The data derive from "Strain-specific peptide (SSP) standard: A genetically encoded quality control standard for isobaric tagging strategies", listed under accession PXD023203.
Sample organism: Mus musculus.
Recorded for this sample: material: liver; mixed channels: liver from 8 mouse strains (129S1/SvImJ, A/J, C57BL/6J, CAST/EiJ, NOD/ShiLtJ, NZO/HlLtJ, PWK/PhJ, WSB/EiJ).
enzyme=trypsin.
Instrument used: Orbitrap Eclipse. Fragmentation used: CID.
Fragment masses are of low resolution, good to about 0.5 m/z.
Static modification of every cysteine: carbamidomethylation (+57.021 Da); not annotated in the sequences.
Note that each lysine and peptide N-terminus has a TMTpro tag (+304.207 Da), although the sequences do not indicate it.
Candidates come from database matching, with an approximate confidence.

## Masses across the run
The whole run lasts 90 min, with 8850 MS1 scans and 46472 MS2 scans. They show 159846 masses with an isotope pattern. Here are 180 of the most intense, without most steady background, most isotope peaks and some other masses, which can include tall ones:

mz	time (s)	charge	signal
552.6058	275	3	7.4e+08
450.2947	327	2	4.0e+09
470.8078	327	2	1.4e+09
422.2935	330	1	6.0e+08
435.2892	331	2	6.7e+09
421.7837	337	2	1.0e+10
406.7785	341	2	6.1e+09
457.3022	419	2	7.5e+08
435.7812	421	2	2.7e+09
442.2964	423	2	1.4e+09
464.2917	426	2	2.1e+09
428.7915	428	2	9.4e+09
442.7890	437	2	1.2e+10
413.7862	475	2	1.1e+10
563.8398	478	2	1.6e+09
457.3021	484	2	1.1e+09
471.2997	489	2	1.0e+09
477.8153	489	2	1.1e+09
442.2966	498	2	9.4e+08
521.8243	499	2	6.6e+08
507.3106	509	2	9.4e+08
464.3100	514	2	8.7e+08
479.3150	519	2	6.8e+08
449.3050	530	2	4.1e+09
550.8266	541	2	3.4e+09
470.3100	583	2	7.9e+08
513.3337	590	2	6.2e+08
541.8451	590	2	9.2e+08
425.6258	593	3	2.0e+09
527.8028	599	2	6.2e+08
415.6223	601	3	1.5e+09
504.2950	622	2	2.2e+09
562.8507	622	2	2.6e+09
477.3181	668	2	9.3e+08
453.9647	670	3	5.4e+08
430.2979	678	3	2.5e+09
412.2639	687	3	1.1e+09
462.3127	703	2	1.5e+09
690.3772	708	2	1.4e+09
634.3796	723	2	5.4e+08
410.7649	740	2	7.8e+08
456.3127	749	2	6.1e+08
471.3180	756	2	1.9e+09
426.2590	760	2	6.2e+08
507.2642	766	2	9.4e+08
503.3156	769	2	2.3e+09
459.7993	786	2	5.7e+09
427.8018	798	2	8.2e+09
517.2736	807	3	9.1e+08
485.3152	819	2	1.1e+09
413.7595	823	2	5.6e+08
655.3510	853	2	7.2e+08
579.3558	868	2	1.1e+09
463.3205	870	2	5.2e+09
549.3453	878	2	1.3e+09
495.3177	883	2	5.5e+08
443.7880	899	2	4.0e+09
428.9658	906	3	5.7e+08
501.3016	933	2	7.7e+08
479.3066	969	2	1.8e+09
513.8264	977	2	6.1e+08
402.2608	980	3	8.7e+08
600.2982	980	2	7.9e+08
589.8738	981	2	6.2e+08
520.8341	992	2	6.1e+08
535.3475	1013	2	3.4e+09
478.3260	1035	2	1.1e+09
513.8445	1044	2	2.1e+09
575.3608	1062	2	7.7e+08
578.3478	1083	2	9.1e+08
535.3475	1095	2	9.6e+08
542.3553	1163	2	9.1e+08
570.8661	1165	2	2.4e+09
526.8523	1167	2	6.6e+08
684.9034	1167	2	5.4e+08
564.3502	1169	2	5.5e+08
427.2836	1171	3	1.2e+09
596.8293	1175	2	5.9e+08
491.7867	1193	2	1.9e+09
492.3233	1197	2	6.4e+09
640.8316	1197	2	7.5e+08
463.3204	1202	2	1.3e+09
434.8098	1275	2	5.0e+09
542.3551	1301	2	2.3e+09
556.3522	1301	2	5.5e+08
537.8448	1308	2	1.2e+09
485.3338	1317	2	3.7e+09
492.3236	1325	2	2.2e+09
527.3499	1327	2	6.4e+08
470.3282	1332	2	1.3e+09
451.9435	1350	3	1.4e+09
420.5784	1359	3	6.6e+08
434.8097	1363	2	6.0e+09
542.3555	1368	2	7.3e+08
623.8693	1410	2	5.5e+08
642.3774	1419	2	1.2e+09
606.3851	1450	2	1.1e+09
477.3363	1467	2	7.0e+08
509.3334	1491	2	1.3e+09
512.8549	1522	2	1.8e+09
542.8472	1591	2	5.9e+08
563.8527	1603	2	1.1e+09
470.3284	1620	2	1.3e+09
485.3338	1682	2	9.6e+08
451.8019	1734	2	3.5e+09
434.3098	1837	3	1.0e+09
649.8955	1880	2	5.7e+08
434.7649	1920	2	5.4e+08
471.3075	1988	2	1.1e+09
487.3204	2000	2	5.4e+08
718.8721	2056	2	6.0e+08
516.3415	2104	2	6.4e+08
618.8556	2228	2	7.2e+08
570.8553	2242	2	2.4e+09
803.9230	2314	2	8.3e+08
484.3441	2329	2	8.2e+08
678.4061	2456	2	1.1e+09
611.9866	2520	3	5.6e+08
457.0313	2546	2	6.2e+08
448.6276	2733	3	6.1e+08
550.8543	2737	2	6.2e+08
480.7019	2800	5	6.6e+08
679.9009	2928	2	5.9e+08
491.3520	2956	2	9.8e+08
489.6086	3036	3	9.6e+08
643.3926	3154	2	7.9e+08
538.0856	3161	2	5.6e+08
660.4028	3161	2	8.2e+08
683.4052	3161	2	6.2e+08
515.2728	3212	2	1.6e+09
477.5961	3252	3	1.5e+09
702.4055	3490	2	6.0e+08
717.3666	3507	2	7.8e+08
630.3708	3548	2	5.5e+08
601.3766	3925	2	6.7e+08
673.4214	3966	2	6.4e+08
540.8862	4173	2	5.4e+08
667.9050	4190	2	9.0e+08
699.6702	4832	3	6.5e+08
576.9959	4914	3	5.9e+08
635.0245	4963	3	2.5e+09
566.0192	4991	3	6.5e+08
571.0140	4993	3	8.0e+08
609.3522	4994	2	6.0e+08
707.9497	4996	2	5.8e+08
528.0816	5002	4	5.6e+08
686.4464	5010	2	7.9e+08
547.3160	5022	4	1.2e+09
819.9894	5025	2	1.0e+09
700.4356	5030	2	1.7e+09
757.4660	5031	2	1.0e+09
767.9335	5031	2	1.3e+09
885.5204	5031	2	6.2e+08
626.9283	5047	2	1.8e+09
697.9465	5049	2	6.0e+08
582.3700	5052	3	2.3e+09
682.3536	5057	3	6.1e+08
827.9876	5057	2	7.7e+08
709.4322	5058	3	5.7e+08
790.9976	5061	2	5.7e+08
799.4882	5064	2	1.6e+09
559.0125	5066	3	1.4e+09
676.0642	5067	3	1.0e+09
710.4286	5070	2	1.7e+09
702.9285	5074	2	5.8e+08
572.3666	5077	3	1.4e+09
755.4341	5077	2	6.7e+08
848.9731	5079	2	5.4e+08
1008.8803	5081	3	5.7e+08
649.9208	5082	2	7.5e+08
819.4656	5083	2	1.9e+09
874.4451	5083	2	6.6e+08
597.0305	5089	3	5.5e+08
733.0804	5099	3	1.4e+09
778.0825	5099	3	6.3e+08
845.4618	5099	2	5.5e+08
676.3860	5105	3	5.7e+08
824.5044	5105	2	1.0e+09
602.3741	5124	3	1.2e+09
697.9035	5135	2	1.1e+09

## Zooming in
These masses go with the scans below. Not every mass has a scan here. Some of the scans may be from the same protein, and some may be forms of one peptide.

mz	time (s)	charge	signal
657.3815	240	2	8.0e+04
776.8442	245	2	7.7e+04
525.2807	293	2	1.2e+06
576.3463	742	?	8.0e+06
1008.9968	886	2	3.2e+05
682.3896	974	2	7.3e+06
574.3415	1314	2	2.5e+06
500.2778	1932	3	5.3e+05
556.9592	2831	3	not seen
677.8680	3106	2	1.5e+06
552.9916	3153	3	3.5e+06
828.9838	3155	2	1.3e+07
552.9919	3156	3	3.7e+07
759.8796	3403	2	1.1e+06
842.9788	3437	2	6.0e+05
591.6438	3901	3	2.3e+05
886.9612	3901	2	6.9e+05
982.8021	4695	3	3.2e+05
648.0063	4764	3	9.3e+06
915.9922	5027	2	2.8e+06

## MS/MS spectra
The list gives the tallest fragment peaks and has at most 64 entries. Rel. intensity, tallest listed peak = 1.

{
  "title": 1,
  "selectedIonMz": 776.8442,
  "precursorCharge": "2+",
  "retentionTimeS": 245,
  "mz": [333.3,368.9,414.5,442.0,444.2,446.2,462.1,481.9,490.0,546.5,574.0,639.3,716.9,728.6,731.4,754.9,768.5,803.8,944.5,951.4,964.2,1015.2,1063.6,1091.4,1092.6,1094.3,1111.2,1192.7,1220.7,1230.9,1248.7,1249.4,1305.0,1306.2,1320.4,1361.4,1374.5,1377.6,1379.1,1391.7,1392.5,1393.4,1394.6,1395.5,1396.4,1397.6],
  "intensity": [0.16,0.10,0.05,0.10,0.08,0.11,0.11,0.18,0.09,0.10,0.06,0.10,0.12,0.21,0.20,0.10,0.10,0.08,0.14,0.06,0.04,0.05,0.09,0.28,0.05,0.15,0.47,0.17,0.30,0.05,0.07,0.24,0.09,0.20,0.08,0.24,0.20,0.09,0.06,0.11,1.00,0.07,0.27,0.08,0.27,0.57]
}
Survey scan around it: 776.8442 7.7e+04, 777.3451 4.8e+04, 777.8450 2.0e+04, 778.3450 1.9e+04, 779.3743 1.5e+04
Assignments:
333.3 y(3)
414.5 a(1)
442.0 b(1)
444.2 y(4)-H2O
462.1 y(4)
481.9 b(5)++
546.5 b(6)++
639.3 b(8)++
731.4 b(3)
944.5 b(5)-H2O
951.4 y(8)
1091.4 b(6)
1092.6 b(6) 13C
1111.2 y(9)
1220.7 b(7)
Matches:
1. HCECAEEGTR (99%)

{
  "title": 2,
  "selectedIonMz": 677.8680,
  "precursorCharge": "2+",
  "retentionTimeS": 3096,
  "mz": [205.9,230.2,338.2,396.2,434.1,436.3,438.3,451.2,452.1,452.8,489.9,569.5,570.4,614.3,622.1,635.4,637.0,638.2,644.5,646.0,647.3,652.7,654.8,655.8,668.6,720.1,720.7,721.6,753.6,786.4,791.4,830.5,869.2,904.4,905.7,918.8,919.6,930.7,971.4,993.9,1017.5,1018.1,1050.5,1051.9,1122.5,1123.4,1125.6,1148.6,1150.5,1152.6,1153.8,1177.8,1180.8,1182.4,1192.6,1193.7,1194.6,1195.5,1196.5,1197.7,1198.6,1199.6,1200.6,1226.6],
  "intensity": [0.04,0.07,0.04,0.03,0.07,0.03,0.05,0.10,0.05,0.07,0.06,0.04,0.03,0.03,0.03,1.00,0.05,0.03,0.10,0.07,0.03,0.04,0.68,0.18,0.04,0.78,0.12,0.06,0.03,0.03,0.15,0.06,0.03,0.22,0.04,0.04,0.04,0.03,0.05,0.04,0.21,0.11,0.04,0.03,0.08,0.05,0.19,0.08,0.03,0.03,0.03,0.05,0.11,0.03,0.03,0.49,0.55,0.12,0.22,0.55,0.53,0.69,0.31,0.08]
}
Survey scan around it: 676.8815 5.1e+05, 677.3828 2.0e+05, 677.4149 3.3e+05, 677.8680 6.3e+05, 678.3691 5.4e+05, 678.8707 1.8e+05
Assignments:
338.2 y(2)
451.2 y(3)
635.4 y(5)
720.1 b(5)
791.4 b(6)
904.4 b(7)
1017.5 b(8)
1152.6 a(9)
1180.8 b(9)
Matches:
1. GGAS[Formyl]DALLYR (85%)

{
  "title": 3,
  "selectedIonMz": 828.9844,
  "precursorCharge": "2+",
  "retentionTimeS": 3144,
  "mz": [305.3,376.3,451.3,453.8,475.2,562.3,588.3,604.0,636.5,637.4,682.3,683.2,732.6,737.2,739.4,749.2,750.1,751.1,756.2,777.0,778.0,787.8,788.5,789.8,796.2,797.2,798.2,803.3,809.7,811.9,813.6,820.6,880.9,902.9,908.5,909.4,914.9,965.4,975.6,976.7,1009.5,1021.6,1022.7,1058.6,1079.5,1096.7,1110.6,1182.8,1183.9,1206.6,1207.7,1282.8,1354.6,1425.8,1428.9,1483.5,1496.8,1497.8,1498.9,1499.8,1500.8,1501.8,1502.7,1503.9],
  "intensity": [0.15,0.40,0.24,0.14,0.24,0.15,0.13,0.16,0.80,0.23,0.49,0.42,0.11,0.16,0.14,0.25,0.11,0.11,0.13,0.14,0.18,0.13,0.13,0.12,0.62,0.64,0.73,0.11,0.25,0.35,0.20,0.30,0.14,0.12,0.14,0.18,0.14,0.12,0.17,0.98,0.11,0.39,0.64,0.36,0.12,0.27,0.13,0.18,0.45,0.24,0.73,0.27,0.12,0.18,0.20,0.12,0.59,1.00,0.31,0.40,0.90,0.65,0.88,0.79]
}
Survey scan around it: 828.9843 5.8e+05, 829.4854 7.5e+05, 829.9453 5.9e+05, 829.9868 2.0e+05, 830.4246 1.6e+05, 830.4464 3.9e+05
Assignments:
376.3 b(1)
451.3 y(1)
475.2 b(2)
562.3 b(3)
636.5 y(3)
637.4 y(3) 13C
732.6 y(4)-NH3
908.5 b(6)
1021.6 b(7)
1182.8 y(8)
1206.6 b(9)
Matches:
1. AVSSQMIGQK (90%)

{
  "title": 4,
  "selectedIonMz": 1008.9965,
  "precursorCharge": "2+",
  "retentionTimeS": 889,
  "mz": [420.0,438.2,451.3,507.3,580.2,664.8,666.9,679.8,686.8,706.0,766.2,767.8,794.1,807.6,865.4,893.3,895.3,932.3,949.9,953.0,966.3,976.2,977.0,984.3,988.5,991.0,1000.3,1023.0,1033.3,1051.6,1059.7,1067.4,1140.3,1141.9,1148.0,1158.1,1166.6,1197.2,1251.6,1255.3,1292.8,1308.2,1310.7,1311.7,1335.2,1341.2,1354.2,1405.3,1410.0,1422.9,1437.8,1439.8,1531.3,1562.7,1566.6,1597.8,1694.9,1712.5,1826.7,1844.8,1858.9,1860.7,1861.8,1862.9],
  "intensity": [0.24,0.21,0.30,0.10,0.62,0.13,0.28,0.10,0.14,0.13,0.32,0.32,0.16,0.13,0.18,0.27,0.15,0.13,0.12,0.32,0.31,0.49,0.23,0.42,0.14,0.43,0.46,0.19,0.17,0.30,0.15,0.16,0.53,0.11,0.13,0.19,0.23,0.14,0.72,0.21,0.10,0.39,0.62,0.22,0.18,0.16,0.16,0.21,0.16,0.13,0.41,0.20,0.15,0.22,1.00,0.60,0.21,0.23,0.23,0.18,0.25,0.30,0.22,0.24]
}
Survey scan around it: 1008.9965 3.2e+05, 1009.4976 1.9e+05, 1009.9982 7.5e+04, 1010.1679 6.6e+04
Assignments:
420.0 b(1)
451.3 y(1)
507.3 b(2)
580.2 y(2)
766.2 y(4)
895.3 y(5)
932.3 b(6)-H2O
966.3 y(6)
1000.3 precursor-H2O++
1051.6 b(7)
1067.4 y(7)
1251.6 b(9)
1310.7 y(9)
1311.7 y(9) 13C
1437.8 b(11)
1439.8 y(10)
1566.6 b(12)
1597.8 y(12)
Matches:
1. DSAENETAEGEEK (99%)

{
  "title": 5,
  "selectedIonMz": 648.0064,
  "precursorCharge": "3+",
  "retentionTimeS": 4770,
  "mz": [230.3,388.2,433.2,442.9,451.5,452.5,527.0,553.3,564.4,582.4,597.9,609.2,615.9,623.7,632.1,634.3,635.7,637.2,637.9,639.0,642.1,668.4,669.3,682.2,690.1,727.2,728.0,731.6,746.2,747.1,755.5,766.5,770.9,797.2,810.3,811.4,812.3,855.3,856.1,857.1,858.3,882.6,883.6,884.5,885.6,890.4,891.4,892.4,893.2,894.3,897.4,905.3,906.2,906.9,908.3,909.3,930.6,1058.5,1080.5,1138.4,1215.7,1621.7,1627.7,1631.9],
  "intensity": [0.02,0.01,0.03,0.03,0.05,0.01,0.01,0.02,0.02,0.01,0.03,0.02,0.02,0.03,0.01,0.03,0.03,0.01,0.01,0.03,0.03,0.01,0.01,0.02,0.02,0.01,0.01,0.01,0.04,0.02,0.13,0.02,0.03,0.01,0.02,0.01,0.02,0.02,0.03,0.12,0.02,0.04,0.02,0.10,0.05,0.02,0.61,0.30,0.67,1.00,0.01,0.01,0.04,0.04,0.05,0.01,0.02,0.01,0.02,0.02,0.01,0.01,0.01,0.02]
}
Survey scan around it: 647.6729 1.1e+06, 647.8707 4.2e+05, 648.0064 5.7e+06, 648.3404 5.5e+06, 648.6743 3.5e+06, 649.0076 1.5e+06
Assignments:
433.2 b(1)
442.9 y(5)++
451.5 y(1)
452.5 y(1) 13C
755.5 y(10)++
884.5 y(5)
885.6 y(5) 13C
Matches:
1. QMYMSLPQGEK + a sodium ion in place of a proton (+21.982 Da) (site open) (40%)

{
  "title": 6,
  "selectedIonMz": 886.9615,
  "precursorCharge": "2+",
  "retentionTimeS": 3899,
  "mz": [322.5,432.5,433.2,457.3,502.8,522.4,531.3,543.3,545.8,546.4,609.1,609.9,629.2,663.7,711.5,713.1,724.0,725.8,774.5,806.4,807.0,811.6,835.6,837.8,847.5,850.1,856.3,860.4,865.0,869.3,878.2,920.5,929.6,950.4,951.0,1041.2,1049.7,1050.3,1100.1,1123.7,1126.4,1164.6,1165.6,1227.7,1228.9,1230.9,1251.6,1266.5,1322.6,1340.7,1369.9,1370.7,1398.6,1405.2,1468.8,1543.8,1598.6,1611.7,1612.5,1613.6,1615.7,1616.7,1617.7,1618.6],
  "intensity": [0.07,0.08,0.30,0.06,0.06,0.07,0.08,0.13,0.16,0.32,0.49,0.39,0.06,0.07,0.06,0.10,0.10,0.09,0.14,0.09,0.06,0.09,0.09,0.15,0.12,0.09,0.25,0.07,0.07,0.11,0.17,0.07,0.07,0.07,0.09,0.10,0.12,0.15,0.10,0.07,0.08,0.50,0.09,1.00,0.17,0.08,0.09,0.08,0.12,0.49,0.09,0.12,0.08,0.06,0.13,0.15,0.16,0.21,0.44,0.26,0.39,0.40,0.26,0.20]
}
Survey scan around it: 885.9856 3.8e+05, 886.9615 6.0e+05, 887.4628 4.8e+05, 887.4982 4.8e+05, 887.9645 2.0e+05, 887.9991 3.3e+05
Assignments:
433.2 b(1)
522.4 y(4)
546.4 b(2)
609.1 y(5)
806.4 b(4)
878.2 precursor-H2O++
920.5 b(5)
950.4 y(8)-NH3
1049.7 b(6)
1164.6 b(7)
1165.6 b(7) 13C
1227.7 y(10)
1251.6 b(8)
1322.6 y(11)-H2O
1340.7 y(11)
1598.6 b(11)
Matches:
1. QLPYNEDSYLAR (99%)

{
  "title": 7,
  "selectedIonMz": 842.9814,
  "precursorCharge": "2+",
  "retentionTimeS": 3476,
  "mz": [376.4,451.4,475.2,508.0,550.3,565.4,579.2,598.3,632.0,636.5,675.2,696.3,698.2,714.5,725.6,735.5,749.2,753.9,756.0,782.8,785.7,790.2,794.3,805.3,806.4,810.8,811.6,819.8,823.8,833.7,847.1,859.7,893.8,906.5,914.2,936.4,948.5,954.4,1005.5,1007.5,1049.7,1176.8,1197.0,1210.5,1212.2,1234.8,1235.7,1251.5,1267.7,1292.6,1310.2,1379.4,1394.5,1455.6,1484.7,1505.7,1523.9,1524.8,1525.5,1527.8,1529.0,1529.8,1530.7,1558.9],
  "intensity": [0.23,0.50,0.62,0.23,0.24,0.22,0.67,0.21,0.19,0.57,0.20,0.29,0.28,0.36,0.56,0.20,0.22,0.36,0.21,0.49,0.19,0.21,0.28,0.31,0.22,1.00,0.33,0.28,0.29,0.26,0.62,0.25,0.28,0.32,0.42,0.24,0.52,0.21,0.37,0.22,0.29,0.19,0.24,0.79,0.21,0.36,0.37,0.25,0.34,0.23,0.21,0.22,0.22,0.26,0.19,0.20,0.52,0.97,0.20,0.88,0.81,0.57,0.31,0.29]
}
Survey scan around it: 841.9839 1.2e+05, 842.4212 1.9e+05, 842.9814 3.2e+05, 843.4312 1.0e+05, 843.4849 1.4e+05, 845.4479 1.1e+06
Assignments:
376.4 b(1)
451.4 y(1)
475.2 b(2)
579.2 y(2)
636.5 y(3)
805.3 b(5)
936.4 b(6)
1049.7 b(7)
1210.5 y(8)
1234.8 b(9)
1292.6 y(9)-NH3
Matches:
1. AVS[Formyl]SQMIGQK (45%)
2. AVSS[Formyl]QMIGQK (45%)
The doubt is over which residue is modified.

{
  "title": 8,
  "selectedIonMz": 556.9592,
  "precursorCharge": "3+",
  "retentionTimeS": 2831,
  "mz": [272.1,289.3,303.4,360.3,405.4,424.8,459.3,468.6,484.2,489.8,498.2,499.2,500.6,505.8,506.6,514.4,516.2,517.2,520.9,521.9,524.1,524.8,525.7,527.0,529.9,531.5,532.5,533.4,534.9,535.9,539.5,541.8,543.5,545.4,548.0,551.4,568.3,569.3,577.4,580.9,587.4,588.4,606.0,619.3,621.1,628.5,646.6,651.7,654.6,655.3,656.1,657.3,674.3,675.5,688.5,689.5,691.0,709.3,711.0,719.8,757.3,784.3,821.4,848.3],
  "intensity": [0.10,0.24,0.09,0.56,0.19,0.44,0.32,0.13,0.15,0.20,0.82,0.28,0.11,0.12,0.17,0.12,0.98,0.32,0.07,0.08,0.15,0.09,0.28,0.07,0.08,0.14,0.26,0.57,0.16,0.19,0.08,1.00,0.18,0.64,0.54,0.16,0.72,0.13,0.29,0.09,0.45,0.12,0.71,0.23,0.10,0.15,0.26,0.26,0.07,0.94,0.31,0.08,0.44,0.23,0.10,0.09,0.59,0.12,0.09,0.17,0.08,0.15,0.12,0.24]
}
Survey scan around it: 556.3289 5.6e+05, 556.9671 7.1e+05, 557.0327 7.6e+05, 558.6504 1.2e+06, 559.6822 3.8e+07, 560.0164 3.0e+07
Assignments:
272.1 y(2)-NH3
289.3 y(2)
360.3 y(3)
459.3 y(4)
498.2 b(6)++ or y(5)-H2O
516.2 y(5)
517.2 y(5) 13C
525.7 y(10)++
541.8 b(7)++
568.3 b(8)-H2O++
577.4 b(8)++
587.4 y(6)
588.4 y(6) 13C
606.0 b(9)++
619.3 b(3)
655.3 b(10)++
674.3 y(7)
691.0 b(11)++
821.4 y(8)
848.3 b(5)
Matches:
1. SNINDFSAGVANR (99%)

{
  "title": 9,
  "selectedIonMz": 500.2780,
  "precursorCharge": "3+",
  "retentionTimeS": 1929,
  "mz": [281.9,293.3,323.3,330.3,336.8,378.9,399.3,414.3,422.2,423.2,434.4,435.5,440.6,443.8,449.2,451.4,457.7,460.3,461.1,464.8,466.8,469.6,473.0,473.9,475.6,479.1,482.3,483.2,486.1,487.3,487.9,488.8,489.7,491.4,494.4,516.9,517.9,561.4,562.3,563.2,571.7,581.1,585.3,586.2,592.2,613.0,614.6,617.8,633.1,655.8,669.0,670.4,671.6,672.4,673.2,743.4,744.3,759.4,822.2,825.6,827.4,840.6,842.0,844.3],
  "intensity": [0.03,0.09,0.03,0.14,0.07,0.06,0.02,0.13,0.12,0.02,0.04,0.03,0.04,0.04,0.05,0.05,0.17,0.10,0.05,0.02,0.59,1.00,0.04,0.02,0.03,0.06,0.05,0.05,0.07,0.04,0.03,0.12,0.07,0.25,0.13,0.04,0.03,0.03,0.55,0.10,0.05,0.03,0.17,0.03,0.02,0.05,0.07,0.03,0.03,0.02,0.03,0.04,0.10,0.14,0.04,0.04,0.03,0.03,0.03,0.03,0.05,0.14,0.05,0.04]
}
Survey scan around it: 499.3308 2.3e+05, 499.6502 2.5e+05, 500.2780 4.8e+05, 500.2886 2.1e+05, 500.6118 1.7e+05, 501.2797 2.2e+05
Assignments:
293.3 y(5)++
330.3 b(3)++
414.3 b(5)++
457.7 b(6)++
460.3 y(9)-H2O++
469.6 y(9)++
494.4 precursor-H2O+++
562.3 b(2)
563.2 b(2) 13C
585.3 y(5)
586.2 y(5) 13C
672.4 y(6)
673.2 y(6) 13C
743.4 y(7)
827.4 b(5)
840.6 y(8)
Matches:
1. EQPPASPEALR (99%)

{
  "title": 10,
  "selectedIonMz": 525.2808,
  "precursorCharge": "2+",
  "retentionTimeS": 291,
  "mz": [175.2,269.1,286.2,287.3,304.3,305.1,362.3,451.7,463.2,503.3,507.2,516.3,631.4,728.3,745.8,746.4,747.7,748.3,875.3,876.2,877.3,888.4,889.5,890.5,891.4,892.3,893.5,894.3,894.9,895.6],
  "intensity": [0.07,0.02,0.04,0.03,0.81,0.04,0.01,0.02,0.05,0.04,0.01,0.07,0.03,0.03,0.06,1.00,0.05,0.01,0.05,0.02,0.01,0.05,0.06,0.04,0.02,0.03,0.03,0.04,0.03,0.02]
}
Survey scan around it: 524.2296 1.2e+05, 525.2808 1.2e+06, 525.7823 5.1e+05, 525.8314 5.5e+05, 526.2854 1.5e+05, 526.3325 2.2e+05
Assignments:
175.2 y(1)
286.2 y(2)-H2O
304.3 y(2)
463.2 b(2)
516.3 precursor-H2O++
631.4 b(4)
728.3 b(5)-H2O
746.4 b(5)
875.3 b(6)
876.2 b(6) 13C
Matches:
1. GTPADER (98%)

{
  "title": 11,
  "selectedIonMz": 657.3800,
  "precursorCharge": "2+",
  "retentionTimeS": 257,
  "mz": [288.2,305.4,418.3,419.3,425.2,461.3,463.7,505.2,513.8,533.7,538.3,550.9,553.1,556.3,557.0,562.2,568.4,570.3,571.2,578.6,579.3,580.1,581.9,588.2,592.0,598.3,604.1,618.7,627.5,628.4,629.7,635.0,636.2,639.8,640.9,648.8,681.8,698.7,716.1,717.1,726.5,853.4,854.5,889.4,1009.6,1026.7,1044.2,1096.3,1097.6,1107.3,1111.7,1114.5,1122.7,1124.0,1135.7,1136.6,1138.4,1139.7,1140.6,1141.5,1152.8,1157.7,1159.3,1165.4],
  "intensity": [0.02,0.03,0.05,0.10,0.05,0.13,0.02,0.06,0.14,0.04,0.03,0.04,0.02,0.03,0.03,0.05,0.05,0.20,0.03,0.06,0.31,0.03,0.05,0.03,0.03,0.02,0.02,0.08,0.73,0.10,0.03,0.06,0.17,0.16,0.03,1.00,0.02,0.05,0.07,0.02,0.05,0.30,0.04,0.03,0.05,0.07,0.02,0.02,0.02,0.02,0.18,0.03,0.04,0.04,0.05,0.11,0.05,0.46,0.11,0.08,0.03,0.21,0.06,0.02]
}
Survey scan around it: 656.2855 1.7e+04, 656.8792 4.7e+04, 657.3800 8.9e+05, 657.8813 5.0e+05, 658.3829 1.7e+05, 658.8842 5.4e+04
Assignments:
288.2 y(2)
425.2 y(3)
461.3 b(1)
513.8 b(5)++
598.3 b(2)
648.8 precursor-H2O++
726.5 b(3)
853.4 y(6)
854.5 y(6) 13C
1009.6 b(5)-NH3
1026.7 b(5)
1111.7 a(6)
1122.7 b(6)-NH3
1139.7 b(6)
1140.6 b(6) 13C
Matches:
1. RHQYHIR (98%)

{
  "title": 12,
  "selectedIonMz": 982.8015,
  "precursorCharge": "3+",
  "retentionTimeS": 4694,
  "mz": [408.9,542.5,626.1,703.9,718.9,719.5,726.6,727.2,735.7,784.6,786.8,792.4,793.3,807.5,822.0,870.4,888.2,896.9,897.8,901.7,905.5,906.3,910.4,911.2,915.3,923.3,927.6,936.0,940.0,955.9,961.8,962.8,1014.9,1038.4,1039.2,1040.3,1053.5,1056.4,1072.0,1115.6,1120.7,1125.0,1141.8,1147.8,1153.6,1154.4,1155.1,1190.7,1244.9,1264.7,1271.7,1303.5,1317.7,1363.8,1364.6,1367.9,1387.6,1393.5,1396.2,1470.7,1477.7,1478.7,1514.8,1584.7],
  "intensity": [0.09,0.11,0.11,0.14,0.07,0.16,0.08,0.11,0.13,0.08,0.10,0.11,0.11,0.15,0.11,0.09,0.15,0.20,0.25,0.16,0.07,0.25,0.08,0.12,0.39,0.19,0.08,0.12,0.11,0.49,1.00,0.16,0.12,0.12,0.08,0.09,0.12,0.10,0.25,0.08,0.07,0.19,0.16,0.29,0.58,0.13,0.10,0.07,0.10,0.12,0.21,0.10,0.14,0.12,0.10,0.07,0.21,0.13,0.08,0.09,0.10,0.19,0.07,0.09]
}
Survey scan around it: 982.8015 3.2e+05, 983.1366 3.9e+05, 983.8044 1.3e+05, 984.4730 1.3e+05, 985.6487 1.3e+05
Assignments:
726.6 y(12)-H2O++
735.7 y(12)++
792.4 y(13)++
807.5 y(6)
897.8 y(15)++
911.2 b(14)-H2O++
1120.7 y(19)-H2O++
1153.6 b(8)
1154.4 b(8) 13C
1271.7 y(10)
1363.8 b(10)
1477.7 b(11)
Matches:
1. AAEIGYEDPINPTYEATNAM[Oxidation]YHR (90%)

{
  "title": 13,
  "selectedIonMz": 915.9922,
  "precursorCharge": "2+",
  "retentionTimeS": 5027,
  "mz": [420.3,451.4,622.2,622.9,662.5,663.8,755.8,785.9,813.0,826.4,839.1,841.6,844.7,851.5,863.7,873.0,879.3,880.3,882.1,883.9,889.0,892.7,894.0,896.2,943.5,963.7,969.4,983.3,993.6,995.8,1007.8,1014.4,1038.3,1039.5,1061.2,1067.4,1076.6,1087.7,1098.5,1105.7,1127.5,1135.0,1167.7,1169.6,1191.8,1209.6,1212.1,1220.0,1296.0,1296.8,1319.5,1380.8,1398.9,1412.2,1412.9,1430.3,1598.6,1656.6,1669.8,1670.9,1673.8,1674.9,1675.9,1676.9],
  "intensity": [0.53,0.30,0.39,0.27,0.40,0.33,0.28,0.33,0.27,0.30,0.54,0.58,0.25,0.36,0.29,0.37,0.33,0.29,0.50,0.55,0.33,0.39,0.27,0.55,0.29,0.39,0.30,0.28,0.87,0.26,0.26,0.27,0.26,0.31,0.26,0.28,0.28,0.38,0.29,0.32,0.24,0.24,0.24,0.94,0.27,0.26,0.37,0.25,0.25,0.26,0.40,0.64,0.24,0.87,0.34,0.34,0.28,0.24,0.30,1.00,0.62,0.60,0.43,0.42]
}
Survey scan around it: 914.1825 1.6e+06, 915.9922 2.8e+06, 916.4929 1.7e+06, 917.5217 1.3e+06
Assignments:
420.3 b(1)
451.4 y(1)
622.2 y(3)
662.5 b(3)
844.7 b(5)-H2O
969.4 y(6)
993.6 b(6)
1169.6 y(8)
1191.8 b(8)-H2O
1209.6 b(8)
1380.8 b(10)
Matches:
1. DIESLMSEGNK (98%)

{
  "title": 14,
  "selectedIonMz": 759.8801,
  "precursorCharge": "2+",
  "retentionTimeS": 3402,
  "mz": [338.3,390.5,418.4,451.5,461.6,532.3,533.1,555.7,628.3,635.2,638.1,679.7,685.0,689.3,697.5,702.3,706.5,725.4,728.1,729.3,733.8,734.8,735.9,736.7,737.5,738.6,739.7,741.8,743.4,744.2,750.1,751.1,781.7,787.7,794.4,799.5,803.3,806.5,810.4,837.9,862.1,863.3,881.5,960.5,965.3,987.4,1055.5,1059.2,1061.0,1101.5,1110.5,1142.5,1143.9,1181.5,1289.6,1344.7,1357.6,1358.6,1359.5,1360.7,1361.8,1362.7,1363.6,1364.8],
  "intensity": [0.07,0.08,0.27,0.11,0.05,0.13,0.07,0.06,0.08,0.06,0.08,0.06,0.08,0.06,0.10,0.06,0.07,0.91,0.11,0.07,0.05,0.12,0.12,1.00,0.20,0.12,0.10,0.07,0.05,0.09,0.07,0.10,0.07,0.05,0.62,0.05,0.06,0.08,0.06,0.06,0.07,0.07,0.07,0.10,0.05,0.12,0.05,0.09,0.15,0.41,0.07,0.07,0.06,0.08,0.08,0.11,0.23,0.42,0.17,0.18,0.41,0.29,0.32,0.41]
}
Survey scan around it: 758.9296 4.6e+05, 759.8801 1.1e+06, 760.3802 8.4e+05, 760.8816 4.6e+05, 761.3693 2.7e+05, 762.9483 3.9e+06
Assignments:
338.3 y(2)
390.5 a(1)
418.4 b(1)
532.3 b(2)
725.4 y(6)
751.1 precursor-H2O++
794.4 b(4)
881.5 b(5)
987.4 y(8)
1101.5 y(9)
1110.5 b(7)
1181.5 b(8)
1344.7 b(9)
Matches:
1. INFDSNS[Formyl]AYR (85%)

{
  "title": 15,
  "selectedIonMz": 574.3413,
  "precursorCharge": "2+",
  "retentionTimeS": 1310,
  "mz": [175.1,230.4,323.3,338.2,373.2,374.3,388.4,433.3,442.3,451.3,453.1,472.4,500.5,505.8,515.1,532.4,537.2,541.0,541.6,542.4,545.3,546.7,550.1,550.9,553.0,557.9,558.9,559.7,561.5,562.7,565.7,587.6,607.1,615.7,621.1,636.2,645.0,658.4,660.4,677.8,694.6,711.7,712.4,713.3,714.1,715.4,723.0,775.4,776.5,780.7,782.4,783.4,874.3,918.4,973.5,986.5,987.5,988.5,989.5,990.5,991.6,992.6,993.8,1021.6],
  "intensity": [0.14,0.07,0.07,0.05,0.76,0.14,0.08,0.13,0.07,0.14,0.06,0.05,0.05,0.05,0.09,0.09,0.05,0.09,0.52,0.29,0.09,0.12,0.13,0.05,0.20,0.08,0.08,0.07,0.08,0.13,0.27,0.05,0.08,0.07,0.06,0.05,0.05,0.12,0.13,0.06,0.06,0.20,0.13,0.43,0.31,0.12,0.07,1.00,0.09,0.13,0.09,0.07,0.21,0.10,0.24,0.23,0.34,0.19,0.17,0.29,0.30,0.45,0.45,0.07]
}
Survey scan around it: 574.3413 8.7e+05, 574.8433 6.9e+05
Assignments:
175.1 y(1)
373.2 y(3)
374.3 y(3) 13C
433.3 b(1)
532.4 b(2)
660.4 b(3)
715.4 y(6)
775.4 b(4)
776.5 b(4) 13C
874.3 b(5)
973.5 b(6)
Matches:
1. QVQDVVR (95%)

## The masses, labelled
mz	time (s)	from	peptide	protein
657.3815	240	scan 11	RHQYHIR	Glul
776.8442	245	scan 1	HCECAEEGTR	Cand1
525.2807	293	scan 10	GTPADER	Kif13b
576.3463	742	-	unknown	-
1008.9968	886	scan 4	DSAENETAEGEEK	Cald1
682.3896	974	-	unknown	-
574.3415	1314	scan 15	QVQDVVR	Fads6
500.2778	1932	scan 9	EQPPASPEALR	Prodh
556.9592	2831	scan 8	SNINDFSAGVANR	Glul
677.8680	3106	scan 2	GGAS[Formyl]DALLYR	Cox7a2
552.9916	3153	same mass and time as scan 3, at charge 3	AVSSQMIGQK	Sucla2
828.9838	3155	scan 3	AVSSQMIGQK	Sucla2
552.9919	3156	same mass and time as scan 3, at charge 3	AVSSQMIGQK	Sucla2
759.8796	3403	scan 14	INFDSNS[Formyl]AYR	Sucla2
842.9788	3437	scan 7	AVS[Formyl]SQMIGQK (site uncertain)	Sucla2
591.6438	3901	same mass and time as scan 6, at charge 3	QLPYNEDSYLAR	Fads6
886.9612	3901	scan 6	QLPYNEDSYLAR	Fads6
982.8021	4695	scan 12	AAEIGYEDPINPTYEATNAM[Oxidation]YHR	Prodh
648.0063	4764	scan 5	QMYMSLPQGEK with a sodium ion in place of a proton (+21.982 Da); the site is not settled (only a guess)	Glul, if the peptide is right
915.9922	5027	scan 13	DIESLMSEGNK	Kif13b

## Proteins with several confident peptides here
- Scans 3, 7 and 14: 2 peptides of Succinate--CoA ligase [ADP-forming] subunit beta, mitochondrial (Sucla2, Q9Z2I9). These scans cover residues 130-139 and 275-284 of its 463 residues.
- Scans 6 and 15: 2 peptides of Fatty acid desaturase 6 (Fads6, Q80UG1). These scans cover residues 24-30 and 306-317 of its 342 residues.
- Scans 8 and 11: 2 peptides of Glutamine synthetase (Glul, P15105). These scans cover residues 280-286 and 307-319 of its 373 residues. Scan 5 may belong here too.
- Scans 9 and 12: 2 peptides of Proline dehydrogenase 1, mitochondrial (Prodh, Q9WU79). These scans cover residues 27-37 and 453-475 of its 599 residues.
- Scans 10 and 13: 2 peptides of Kinesin family member 13B (Kif13b, A0A286YCV9). These scans cover residues 196-206 and 1239-1245 of its 1847 residues.